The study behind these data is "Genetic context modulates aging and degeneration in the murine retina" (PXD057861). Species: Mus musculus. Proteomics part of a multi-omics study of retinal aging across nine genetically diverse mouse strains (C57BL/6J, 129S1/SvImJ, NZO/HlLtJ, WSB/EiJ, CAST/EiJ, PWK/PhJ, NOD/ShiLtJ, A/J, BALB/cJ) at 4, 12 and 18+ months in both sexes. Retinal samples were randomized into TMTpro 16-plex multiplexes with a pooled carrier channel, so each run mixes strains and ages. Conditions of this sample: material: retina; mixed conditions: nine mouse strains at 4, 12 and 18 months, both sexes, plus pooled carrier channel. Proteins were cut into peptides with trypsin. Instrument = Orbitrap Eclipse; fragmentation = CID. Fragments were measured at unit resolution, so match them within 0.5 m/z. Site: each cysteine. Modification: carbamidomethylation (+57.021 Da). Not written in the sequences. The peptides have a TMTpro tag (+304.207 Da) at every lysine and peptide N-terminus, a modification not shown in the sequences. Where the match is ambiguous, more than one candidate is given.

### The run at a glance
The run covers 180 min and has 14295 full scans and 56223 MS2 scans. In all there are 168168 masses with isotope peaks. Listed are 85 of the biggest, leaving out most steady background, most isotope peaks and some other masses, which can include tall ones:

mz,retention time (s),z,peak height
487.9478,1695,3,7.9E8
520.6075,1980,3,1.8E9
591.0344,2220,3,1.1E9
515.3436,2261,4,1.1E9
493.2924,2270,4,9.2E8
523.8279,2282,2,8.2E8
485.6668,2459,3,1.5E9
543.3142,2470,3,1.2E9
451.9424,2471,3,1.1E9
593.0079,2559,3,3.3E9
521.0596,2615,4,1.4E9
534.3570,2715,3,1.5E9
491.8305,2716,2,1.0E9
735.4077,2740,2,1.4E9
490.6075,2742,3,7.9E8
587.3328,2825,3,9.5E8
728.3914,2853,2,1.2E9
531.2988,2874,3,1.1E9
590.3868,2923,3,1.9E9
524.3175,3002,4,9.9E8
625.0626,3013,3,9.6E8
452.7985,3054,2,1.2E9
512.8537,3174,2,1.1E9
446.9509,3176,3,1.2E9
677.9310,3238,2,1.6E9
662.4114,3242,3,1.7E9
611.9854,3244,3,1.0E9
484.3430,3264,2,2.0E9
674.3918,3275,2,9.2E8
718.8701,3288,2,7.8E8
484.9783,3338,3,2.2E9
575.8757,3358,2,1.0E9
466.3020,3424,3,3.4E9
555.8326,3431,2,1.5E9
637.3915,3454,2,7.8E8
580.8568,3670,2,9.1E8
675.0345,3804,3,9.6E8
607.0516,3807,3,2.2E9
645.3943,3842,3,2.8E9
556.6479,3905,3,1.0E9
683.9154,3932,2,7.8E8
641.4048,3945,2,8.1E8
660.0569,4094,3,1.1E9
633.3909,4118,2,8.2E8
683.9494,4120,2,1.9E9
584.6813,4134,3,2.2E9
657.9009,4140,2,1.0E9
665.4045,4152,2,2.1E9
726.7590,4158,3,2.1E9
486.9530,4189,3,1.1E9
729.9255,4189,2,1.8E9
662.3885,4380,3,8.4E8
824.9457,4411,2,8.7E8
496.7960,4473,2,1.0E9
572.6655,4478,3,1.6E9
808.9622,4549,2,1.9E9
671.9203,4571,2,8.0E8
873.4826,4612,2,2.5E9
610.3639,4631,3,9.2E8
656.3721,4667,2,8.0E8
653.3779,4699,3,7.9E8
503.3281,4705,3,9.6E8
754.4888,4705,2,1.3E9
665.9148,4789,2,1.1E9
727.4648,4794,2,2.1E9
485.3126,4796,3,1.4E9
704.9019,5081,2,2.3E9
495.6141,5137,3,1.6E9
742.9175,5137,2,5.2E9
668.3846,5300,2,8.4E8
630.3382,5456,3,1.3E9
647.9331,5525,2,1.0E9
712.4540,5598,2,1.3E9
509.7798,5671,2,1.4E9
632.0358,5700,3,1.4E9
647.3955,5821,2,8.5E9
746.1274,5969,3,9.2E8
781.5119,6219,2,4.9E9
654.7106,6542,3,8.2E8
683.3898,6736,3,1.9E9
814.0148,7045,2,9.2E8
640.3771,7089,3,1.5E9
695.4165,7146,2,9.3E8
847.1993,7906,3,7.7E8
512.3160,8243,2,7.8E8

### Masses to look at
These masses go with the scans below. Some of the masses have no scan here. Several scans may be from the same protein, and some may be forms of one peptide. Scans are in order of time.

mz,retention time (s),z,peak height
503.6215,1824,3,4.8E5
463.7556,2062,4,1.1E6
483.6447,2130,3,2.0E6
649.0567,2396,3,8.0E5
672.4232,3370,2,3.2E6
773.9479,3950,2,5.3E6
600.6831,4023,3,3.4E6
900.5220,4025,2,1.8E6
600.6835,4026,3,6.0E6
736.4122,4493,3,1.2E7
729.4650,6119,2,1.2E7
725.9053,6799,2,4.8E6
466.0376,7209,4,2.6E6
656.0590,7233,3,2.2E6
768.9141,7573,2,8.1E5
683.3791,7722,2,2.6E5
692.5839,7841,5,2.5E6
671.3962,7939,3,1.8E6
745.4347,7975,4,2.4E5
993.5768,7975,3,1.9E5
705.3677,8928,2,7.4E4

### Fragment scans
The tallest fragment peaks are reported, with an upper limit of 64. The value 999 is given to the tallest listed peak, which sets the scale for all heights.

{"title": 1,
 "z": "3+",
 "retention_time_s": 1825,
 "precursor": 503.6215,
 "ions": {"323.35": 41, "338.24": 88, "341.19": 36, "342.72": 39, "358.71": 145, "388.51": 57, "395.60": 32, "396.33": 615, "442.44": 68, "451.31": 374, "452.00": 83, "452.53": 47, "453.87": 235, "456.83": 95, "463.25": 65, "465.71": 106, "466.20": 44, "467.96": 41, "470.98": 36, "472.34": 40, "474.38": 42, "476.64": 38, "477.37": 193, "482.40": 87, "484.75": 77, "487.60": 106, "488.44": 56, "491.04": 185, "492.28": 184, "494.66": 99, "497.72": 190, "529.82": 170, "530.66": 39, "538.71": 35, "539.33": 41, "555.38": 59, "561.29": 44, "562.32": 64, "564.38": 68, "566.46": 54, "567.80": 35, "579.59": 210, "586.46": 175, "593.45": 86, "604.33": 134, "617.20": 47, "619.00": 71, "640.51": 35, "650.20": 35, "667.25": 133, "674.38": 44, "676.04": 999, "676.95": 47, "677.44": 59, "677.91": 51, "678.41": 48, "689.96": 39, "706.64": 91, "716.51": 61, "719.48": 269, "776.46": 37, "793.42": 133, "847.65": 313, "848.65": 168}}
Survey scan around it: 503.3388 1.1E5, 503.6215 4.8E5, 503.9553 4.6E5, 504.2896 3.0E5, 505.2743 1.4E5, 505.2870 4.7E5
Top candidate: CQLSHQK
Certainty: 99%
From: Kinectin (Ktn1, Q61595)
Fragment ions: [(451.31, "y1"), (529.82, "b6²⁺"), (579.59, "y2"), (593.45, "b2"), (706.64, "b3"), (716.51, "y3"), (793.42, "b4")]

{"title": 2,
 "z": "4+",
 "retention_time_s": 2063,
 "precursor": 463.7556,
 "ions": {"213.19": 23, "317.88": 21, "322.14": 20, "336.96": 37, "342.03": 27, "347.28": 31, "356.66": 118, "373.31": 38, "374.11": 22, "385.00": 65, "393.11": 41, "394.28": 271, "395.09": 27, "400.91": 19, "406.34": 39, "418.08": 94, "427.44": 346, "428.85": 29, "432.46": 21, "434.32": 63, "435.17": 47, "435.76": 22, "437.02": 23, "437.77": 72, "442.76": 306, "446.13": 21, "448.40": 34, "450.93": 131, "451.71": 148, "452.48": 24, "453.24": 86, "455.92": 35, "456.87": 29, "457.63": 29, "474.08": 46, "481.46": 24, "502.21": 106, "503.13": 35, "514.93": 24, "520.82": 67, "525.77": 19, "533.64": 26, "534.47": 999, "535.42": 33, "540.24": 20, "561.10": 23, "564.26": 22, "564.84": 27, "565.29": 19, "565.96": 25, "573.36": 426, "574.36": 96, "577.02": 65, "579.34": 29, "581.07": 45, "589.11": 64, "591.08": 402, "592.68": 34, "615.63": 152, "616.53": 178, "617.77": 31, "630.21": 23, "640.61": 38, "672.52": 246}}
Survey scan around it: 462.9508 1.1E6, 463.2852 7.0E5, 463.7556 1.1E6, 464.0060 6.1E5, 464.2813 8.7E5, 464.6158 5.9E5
Top candidate: EDRPGAHIVAETPR
Certainty: 99%
From: Serine/arginine repetitive matrix protein 3 (Srrm3, Q80WV7)
Fragment ions: [(356.66, "b7³⁺"), (373.31, "y3"), (394.28, "b8³⁺"), (427.44, "b9³⁺"), (434.32, "b1"), (502.21, "y4"), (503.13, "y4 isotope"), (534.47, "b7²⁺"), (573.36, "y5"), (591.08, "b8²⁺"), (672.52, "y6")]

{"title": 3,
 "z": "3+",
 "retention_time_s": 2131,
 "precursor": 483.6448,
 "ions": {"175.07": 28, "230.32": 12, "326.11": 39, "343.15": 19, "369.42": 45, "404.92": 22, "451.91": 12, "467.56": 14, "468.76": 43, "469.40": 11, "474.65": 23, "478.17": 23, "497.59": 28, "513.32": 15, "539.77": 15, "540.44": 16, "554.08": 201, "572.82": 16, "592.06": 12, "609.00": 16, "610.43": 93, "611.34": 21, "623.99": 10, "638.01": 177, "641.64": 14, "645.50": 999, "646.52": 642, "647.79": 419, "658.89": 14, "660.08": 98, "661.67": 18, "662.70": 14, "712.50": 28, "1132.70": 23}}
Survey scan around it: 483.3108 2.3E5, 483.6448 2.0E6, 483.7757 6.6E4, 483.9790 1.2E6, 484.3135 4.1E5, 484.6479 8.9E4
Top candidate: KAQGIPAR
Certainty: 99%
From: Craniofacial development protein 1 (Cfdp1, O88271)
Fragment ions: [(175.07, "y1"), (326.11, "y3-NH3"), (369.42, "b1²⁺"), (404.92, "b2²⁺"), (468.76, "b3²⁺"), (497.59, "b4²⁺"), (513.32, "y5"), (554.08, "b5²⁺"), (638.01, "b7²⁺"), (712.50, "y7")]

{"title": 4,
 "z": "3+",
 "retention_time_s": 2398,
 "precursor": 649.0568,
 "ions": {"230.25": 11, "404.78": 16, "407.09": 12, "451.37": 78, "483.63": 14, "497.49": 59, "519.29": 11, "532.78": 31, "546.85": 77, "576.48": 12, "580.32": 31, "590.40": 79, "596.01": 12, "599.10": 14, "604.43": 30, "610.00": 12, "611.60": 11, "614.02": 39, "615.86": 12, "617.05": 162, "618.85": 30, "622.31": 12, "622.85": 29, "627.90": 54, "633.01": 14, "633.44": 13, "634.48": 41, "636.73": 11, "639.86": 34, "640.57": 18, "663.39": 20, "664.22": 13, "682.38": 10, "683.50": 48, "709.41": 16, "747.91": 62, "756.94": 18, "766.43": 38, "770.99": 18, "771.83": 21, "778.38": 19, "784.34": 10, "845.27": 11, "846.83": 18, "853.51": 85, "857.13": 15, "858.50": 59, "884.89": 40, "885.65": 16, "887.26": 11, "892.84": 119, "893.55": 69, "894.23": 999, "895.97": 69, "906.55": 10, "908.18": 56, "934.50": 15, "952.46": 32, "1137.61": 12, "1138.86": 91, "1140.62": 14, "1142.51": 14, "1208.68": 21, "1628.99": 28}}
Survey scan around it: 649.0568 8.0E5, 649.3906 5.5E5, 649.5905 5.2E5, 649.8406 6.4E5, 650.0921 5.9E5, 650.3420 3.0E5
Top candidate: KAGGAVSGEEK
Certainty: 99%
From: Acylamino-acid-releasing enzyme (Apeh, Q8R146)
Fragment ions: [(451.37, "y1"), (497.49, "b5²⁺"), (546.85, "b6²⁺"), (580.32, "y2"), (590.40, "b7²⁺"), (618.85, "b8²⁺"), (683.50, "b9²⁺"), (747.91, "b10²⁺"), (766.43, "y4"), (853.51, "y5"), (952.46, "y6"), (1137.61, "y9"), (1208.68, "y10")]

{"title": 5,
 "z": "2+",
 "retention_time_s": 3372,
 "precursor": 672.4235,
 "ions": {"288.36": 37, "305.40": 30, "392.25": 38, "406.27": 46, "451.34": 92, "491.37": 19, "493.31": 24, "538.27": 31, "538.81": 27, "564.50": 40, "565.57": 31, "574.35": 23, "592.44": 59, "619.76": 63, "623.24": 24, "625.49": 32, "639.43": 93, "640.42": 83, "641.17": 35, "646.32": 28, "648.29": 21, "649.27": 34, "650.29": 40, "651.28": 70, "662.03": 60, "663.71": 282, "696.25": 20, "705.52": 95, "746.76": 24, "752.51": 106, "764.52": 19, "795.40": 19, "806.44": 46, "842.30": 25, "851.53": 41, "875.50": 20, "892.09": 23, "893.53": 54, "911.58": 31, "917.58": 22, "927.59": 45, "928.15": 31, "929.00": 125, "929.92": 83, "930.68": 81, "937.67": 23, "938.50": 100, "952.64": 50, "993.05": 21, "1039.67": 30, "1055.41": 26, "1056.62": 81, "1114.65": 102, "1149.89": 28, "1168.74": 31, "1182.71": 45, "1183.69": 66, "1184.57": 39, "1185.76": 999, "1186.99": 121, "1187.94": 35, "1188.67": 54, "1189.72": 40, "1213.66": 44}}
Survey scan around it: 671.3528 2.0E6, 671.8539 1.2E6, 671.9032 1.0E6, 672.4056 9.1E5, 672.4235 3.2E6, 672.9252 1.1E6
Top candidate: STVLTSK
Certainty: 98%
From: Hemoglobin subunit alpha (Hba, P01942) (or a close relative)
Fragment ions: [(392.25, "b1"), (451.34, "y1"), (493.31, "b2"), (538.27, "y2"), (564.50, "a3"), (574.35, "b3-H2O"), (592.44, "b3"), (639.43, "y3"), (663.71, "precursor-H2O²⁺"), (705.52, "b4"), (752.51, "y4"), (806.44, "b5"), (851.53, "y5"), (875.50, "b6-H2O"), (893.53, "b6"), (952.64, "y6")]

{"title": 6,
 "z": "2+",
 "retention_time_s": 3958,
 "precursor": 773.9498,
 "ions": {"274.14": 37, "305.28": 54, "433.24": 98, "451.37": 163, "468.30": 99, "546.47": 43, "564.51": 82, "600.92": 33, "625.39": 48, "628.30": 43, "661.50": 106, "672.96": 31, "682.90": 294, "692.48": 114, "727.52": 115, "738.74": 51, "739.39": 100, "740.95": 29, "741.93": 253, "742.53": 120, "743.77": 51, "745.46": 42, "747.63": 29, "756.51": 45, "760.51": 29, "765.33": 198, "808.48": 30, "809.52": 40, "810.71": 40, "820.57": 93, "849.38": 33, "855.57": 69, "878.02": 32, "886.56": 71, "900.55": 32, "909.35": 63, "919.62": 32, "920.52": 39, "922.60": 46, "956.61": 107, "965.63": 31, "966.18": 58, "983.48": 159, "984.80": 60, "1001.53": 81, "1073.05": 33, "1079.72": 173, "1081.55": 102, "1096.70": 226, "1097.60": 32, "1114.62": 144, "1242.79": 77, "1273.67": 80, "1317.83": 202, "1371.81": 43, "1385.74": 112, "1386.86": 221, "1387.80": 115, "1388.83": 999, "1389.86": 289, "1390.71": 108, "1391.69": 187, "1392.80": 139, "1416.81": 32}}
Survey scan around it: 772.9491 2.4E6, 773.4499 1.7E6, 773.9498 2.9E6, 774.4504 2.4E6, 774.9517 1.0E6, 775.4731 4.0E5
Top candidate: YCVQQLK
Certainty: 99%
From: Heat shock protein HSP 90-alpha (Hsp90aa1, P07901) (or a close relative)
Fragment ions: [(433.24, "y1-H2O"), (451.37, "y1"), (468.30, "b1"), (546.47, "y2-H2O"), (564.51, "y2"), (628.30, "b2"), (692.48, "y3"), (727.52, "b3"), (765.33, "precursor-H2O²⁺"), (820.57, "y4"), (855.57, "b4"), (919.62, "y5"), (965.63, "b5-H2O"), (983.48, "b5"), (1079.72, "y6"), (1096.70, "b6"), (1097.60, "b6 isotope")]

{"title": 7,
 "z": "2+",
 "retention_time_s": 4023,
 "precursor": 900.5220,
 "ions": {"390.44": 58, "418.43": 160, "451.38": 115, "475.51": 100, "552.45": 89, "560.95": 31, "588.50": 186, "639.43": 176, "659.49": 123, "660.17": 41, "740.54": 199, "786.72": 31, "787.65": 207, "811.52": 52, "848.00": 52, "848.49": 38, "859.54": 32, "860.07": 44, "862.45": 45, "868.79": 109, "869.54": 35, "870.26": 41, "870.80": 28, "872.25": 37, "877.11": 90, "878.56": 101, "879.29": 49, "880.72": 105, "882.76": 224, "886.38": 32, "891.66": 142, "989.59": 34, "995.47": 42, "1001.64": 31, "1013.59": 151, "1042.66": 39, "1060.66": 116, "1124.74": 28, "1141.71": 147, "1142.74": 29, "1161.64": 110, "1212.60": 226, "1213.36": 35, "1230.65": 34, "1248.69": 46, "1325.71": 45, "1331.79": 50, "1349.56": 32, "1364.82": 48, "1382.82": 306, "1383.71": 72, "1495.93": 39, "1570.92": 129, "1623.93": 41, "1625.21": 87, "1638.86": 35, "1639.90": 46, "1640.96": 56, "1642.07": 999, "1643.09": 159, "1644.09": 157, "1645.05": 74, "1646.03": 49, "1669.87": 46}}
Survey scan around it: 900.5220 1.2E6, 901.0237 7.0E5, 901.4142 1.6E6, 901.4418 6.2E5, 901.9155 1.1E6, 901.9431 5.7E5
Top candidate: LGLAQDSATSTK
Certainty: 99%
From: 3-hydroxyisobutyrate dehydrogenase, mitochondrial (Hibadh, Q99L13)
Fragment ions: [(390.44, "a1"), (418.43, "b1"), (451.38, "y1"), (475.51, "b2"), (552.45, "y2"), (588.50, "b3"), (639.43, "y3"), (659.49, "b4"), (740.54, "y4"), (787.65, "b5"), (811.52, "y5"), (891.66, "precursor-H2O²⁺"), (989.59, "b7"), (1013.59, "y7"), (1042.66, "b8-H2O"), (1060.66, "b8"), (1124.74, "y8-NH3"), (1141.71, "y8"), (1142.74, "y8 isotope"), (1161.64, "b9"), (1212.60, "y9"), (1230.65, "b10-H2O"), (1248.69, "b10"), (1325.71, "y10"), (1331.79, "b11-H2O"), (1364.82, "y11-H2O"), (1382.82, "y11"), (1383.71, "y11 isotope")]

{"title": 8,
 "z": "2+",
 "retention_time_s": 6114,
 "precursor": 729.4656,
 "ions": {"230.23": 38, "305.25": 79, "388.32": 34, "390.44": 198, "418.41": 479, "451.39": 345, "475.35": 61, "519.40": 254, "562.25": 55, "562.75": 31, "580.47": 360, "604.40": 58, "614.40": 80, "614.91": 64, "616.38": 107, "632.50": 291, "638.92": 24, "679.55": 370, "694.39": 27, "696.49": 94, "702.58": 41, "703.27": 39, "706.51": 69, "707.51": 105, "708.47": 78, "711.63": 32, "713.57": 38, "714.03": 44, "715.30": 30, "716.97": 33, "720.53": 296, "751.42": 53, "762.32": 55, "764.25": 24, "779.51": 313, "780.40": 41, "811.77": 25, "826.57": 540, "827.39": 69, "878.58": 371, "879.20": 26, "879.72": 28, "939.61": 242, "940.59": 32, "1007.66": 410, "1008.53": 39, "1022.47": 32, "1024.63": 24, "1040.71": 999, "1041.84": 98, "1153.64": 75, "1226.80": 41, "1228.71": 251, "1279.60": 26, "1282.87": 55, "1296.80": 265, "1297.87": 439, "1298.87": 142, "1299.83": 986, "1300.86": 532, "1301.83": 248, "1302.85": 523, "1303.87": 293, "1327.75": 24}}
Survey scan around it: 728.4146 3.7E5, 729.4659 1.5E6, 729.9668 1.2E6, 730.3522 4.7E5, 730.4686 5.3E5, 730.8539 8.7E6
Top candidate: ITLFVEK
Certainty: 99%
From: Heat shock protein HSP 90-alpha (Hsp90aa1, P07901) (or a close relative)
Fragment ions: [(390.44, "a1"), (418.41, "b1"), (451.39, "y1"), (519.40, "b2"), (580.47, "y2"), (614.40, "b3-H2O"), (632.50, "b3"), (679.55, "y3"), (720.53, "precursor-H2O²⁺"), (779.51, "b4"), (780.40, "b4 isotope"), (826.57, "y4"), (827.39, "y4 isotope"), (878.58, "b5"), (939.61, "y5"), (940.59, "y5 isotope"), (1007.66, "b6"), (1008.53, "b6 isotope"), (1040.71, "y6"), (1041.84, "y6 isotope")]

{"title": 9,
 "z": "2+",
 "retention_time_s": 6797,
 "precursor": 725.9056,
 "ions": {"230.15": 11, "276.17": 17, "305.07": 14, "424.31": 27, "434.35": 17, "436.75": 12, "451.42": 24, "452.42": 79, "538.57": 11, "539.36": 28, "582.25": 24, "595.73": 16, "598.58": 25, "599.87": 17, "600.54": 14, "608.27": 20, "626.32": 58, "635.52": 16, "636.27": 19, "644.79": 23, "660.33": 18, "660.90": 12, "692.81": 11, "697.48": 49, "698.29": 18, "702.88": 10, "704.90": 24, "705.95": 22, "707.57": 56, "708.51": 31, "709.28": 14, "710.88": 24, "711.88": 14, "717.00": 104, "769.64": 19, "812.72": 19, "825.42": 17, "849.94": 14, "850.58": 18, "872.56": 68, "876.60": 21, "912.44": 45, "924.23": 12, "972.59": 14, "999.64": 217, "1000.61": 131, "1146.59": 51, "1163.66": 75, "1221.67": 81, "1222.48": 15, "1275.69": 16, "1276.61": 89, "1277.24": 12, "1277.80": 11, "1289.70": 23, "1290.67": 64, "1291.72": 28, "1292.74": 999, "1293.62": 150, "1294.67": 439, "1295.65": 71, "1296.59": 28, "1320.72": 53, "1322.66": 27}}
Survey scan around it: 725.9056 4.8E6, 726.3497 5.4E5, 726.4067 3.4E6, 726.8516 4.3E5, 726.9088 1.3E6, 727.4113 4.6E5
Top candidate: FSSVFQYLR
Certainty: 99%
From: 3-hydroxyisobutyrate dehydrogenase, mitochondrial (Hibadh, Q99L13)
Fragment ions: [(424.31, "a1"), (451.42, "y3"), (452.42, "b1"), (539.36, "b2"), (598.58, "a3"), (626.32, "b3"), (697.48, "a4"), (707.57, "b4-H2O"), (708.51, "b4-H2O isotope"), (717.00, "precursor-H2O²⁺"), (872.56, "b5"), (912.44, "y7"), (999.64, "y8"), (1146.59, "b7-NH3"), (1163.66, "b7"), (1276.61, "b8")]

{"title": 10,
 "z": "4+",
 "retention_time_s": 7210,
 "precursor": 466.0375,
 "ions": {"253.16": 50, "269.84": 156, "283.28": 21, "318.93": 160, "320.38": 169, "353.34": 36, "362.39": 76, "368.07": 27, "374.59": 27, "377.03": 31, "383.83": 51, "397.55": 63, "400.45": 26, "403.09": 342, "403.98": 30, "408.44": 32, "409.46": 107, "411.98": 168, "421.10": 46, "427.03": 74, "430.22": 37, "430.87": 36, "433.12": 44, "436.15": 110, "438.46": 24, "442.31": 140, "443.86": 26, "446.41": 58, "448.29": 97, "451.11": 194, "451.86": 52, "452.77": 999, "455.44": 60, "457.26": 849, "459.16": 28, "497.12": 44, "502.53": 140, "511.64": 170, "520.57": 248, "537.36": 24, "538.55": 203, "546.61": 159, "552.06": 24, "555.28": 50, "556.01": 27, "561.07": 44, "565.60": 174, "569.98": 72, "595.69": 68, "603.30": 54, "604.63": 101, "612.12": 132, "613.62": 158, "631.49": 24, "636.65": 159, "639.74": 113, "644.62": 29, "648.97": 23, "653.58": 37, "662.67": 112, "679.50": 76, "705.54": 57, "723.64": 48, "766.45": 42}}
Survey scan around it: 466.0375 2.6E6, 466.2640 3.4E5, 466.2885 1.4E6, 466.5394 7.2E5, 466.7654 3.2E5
Top candidate: FLASVSTVLTSK
Certainty: 50%
Alternatives: FIASVSTVLTSK [50%]
From: Hemoglobin subunit alpha (Hba, P01942) (or a close relative)
Fragment ions (first sequence): [(269.84, "y2²⁺"), (320.38, "y3²⁺"), (452.77, "b1"), (511.64, "y7-H2O²⁺"), (520.57, "y7²⁺ or y2-H2O"), (538.55, "y2"), (546.61, "b8-H2O²⁺"), (565.60, "b2"), (612.12, "b9²⁺"), (613.62, "y9²⁺"), (636.65, "b3"), (639.74, "y3"), (662.67, "b10²⁺"), (723.64, "b4")]

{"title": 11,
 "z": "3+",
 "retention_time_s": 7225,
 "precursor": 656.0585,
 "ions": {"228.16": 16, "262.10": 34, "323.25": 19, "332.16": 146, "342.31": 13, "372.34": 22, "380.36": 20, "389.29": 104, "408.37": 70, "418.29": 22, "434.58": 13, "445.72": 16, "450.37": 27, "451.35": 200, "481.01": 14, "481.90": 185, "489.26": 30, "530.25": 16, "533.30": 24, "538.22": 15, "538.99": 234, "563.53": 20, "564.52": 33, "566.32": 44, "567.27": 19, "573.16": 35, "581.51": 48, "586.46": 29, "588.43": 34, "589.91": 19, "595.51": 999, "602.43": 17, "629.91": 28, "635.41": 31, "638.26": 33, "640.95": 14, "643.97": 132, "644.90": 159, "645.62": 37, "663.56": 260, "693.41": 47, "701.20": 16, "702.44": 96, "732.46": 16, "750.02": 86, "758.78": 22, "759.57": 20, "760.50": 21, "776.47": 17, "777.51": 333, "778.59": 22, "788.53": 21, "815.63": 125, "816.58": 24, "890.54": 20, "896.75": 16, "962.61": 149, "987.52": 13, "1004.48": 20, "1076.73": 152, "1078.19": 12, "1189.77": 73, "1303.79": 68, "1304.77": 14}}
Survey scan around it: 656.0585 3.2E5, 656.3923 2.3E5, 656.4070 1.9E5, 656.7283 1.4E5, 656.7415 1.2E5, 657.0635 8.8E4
Top candidate: IGLNLFNINPDK
Certainty: 99%
From: IQ motif and SEC7 domain-containing protein 3 (Iqsec3, Q3TES0)
Fragment ions: [(332.16, "y3²⁺"), (389.29, "y4²⁺"), (418.29, "b1"), (451.35, "y1"), (481.90, "b6²⁺"), (538.99, "b7²⁺"), (566.32, "y2"), (567.27, "y2 isotope"), (586.46, "b8-H2O²⁺"), (588.43, "b3"), (595.51, "b8²⁺"), (663.56, "y3"), (702.44, "b4"), (760.50, "y4-NH3"), (777.51, "y4"), (778.59, "y4 isotope"), (815.63, "b5"), (816.58, "b5 isotope"), (890.54, "y5"), (962.61, "b6"), (1004.48, "y6"), (1076.73, "b7"), (1189.77, "b8"), (1303.79, "b9"), (1304.77, "b9 isotope")]

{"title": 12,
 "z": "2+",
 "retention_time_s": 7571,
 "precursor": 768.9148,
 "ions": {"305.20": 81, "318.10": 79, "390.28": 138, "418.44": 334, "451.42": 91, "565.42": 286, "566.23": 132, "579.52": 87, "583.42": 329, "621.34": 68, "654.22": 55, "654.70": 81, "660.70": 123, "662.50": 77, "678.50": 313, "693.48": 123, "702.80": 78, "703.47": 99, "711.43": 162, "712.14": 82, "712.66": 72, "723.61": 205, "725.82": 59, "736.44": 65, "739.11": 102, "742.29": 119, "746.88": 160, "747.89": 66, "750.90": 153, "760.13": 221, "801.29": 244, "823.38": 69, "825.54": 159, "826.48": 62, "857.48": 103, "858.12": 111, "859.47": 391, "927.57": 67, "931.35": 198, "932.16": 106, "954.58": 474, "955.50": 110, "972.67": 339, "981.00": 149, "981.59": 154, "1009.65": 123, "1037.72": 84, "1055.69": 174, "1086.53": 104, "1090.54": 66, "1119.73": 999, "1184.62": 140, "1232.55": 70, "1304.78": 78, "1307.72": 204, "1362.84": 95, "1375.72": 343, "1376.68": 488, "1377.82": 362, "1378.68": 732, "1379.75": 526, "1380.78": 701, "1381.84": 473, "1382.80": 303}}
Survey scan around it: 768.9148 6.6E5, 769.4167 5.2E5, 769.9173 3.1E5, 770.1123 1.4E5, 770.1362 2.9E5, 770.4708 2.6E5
Top candidate: LFIFETFCR
Certainty: 99%
From: Eukaryotic translation initiation factor 3 subunit E (Eif3e, P60229)
Fragment ions: [(318.10, "y2-NH3"), (390.28, "a1"), (418.44, "b1"), (565.42, "b2"), (566.23, "b2 isotope"), (583.42, "y4"), (660.70, "b3-H2O"), (678.50, "b3"), (712.14, "y5"), (760.13, "precursor-H2O²⁺"), (825.54, "b4"), (826.48, "b4 isotope"), (859.47, "y6"), (954.58, "b5"), (955.50, "b5 isotope"), (972.67, "y7"), (1037.72, "b6-H2O"), (1055.69, "b6"), (1119.73, "y8"), (1184.62, "b7-H2O"), (1362.84, "b8")]

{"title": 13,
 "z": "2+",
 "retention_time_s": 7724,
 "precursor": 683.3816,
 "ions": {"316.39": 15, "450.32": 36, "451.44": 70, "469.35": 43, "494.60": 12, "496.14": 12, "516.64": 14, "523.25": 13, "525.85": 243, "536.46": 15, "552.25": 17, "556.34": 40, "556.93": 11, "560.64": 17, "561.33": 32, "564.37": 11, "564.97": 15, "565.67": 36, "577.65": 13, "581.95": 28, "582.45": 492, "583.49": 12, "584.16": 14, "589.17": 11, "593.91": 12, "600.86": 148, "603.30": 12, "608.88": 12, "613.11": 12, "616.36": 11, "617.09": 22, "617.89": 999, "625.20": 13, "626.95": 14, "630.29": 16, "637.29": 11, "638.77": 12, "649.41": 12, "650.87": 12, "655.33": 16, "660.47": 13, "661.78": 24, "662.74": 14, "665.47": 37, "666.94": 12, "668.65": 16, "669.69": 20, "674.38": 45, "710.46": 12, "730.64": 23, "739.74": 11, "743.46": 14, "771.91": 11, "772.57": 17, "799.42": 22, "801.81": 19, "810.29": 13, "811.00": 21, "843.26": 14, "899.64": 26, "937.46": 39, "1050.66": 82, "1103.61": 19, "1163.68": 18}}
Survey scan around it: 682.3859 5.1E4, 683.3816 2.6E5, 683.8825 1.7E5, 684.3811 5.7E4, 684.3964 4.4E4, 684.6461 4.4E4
Top candidate: ICNNMLLAI
Certainty: 85%
From: 3-hydroxyisobutyrate dehydrogenase, mitochondrial (Hibadh, Q99L13)
Fragment ions: [(561.33, "b2-NH3"), (937.46, "b5"), (1050.66, "b6")]

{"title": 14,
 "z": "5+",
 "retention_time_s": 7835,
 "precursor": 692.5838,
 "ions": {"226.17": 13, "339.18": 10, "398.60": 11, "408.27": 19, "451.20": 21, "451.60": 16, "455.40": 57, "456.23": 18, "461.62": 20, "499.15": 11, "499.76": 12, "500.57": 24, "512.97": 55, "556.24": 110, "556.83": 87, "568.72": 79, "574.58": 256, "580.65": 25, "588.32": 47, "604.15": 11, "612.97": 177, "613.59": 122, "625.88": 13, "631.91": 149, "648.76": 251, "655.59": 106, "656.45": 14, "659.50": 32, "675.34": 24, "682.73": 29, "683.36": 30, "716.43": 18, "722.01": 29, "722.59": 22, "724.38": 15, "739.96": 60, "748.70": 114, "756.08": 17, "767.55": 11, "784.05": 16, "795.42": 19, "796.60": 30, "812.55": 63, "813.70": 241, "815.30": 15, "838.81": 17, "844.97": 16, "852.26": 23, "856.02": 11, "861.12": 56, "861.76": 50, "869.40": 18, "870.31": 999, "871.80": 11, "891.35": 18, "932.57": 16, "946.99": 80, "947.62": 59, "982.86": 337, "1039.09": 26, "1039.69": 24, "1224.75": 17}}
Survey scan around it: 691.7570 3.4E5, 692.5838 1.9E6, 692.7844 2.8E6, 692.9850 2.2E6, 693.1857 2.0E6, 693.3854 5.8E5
Top candidate: IADALASAAGHLDDLPGALSALSDLHAHK
Certainty: 99%
From: a variant or close relative of Hemoglobin subunit alpha (Hba, P01942)
Fragment ions: [(455.40, "y5²⁺"), (512.97, "y6²⁺"), (556.24, "y7²⁺"), (574.58, "y14³⁺"), (588.32, "y2"), (612.97, "y8²⁺"), (648.76, "y9²⁺"), (659.50, "y3"), (675.34, "b4"), (748.70, "y11²⁺"), (796.60, "y4"), (812.55, "y13²⁺"), (813.70, "b14²⁺"), (852.26, "y14-H2O²⁺"), (870.31, "b15²⁺"), (982.86, "b18²⁺"), (1039.09, "b19²⁺")]

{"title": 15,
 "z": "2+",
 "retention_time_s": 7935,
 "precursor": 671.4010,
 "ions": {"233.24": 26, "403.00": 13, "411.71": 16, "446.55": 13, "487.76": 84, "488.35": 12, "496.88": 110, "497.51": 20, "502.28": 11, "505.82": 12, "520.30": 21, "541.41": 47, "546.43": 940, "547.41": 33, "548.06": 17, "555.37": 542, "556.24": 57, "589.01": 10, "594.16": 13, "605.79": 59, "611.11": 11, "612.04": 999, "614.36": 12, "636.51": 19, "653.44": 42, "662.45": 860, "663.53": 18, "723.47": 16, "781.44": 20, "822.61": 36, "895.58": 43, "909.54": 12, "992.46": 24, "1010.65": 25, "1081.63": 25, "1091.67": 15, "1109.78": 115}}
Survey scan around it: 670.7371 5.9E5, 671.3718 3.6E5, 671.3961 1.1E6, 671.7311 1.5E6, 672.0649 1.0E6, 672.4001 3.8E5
Top candidate: FLASVSTVLT
Certainty: 45%
Alternatives: FIASVSTVLT [45%]
From: Hemoglobin subunit alpha (Hba, P01942) (or a close relative)
Fragment ions (first sequence): [(233.24, "y2"), (520.30, "y5"), (636.51, "b3"), (662.45, "precursor-H2O²⁺"), (723.47, "b4"), (822.61, "b5"), (1010.65, "b7"), (1109.78, "b8")]

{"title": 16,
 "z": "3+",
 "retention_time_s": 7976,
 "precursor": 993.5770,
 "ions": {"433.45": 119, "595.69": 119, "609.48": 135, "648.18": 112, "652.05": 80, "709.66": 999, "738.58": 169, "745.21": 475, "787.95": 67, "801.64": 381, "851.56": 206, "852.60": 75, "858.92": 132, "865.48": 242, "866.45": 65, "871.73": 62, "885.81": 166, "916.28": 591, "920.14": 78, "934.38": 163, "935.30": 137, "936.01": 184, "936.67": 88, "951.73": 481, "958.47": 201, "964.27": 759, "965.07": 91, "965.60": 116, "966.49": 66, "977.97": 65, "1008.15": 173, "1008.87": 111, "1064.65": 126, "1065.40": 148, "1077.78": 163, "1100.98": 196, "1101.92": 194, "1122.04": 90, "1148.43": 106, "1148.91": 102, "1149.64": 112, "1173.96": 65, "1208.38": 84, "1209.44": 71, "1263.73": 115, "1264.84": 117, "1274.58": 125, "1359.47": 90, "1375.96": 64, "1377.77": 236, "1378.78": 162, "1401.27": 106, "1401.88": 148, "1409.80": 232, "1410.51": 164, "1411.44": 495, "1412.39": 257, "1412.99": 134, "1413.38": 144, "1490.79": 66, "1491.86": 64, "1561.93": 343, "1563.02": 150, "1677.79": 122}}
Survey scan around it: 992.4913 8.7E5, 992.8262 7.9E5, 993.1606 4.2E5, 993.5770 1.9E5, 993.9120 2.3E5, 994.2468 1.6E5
Top candidate: QKPGIGLDAINDALLLEASIYR
Certainty: 99%
From: Farnesyl pyrophosphate synthase (Fdps, Q920E5)
Fragment ions: [(433.45, "b1 or b2²⁺"), (595.69, "b6²⁺"), (609.48, "y5"), (652.05, "b7²⁺"), (709.66, "b8²⁺"), (738.58, "y6"), (745.21, "b9²⁺"), (801.64, "b10²⁺"), (851.56, "y7"), (852.60, "y7 isotope"), (858.92, "b11²⁺"), (865.48, "b2"), (866.45, "b2 isotope"), (916.28, "b12²⁺"), (951.73, "b13²⁺"), (964.27, "y8"), (965.07, "y8 isotope"), (1008.15, "b14²⁺"), (1064.65, "b15²⁺"), (1077.78, "y9"), (1148.91, "y10"), (1263.73, "y11"), (1264.84, "b19²⁺ or y21-H2O²⁺"), (1377.77, "y12"), (1378.78, "y12 isotope"), (1490.79, "y13"), (1491.86, "y13 isotope"), (1561.93, "y14"), (1563.02, "y14 isotope")]

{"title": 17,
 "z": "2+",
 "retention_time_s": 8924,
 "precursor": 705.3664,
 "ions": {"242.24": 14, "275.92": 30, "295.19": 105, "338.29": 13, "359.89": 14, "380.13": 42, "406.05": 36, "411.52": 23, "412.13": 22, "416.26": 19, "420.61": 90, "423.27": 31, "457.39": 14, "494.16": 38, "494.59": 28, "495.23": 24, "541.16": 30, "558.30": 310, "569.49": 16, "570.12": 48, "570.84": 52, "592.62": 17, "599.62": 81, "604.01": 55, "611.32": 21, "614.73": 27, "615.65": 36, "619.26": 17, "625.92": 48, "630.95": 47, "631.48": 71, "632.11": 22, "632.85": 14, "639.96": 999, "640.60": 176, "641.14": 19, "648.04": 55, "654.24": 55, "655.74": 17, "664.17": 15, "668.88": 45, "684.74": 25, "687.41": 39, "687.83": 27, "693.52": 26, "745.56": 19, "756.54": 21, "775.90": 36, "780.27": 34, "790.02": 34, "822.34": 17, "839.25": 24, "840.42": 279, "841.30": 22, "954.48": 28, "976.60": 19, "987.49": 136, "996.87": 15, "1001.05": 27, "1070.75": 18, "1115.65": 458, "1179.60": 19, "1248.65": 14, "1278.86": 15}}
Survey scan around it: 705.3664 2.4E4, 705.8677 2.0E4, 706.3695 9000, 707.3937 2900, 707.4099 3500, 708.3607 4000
Top candidate: DFSSVFQYL
Certainty: 99%
From: 3-hydroxyisobutyrate dehydrogenase, mitochondrial (Hibadh, Q99L13)
Fragment ions: [(295.19, "y2"), (423.27, "y3"), (570.12, "y4"), (654.24, "b3"), (756.54, "y6"), (840.42, "b5"), (841.30, "b5 isotope"), (987.49, "b6"), (1115.65, "b7")]

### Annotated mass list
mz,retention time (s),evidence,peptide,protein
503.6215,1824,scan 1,CQLSHQK,Ktn1
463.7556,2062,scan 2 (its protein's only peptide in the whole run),EDRPGAHIVAETPR,Srrm3 (rests on one peptide)
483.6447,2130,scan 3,KAQGIPAR,Cfdp1
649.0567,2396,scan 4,KAGGAVSGEEK,Apeh
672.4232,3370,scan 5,STVLTSK,Hba (or a close relative)
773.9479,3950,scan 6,YCVQQLK,Hsp90aa1 (or a close relative)
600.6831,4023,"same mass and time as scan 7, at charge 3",LGLAQDSATSTK,Hibadh
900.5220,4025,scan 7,LGLAQDSATSTK,Hibadh
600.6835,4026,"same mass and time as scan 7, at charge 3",LGLAQDSATSTK,Hibadh
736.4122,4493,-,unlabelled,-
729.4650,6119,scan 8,ITLFVEK,Hsp90aa1 (or a close relative)
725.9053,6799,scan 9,FSSVFQYLR,Hibadh
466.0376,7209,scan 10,FLASVSTVLTSK (I or L uncertain),Hba (or a close relative)
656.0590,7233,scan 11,IGLNLFNINPDK,Iqsec3
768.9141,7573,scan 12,LFIFETFCR,Eif3e
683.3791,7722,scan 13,ICNNMLLAI,Hibadh
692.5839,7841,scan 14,IADALASAAGHLDDLPGALSALSDLHAHK,a variant or close relative of Hba
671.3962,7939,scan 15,FLASVSTVLT (I or L uncertain),Hba (or a close relative)
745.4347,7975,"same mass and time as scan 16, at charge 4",QKPGIGLDAINDALLLEASIYR,Fdps
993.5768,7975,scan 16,QKPGIGLDAINDALLLEASIYR,Fdps
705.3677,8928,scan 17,DFSSVFQYL,Hibadh

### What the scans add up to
- Scans 5, 10, 14 and 15: 4 peptides of Hemoglobin subunit alpha (Hba, P01942) or of its close relatives.
- Scans 6 and 8: 2 peptides of Heat shock protein HSP 90-alpha (Hsp90aa1, P07901). These scans cover residues 218-224 and 529-535 of its 733 residues. Each could also come from a close relative.
- Scans 7, 9, 13 and 17: 4 peptides of 3-hydroxyisobutyrate dehydrogenase, mitochondrial (Hibadh, Q99L13). These scans cover residues 209-217, 285-296 and 321-330 of its 335 residues.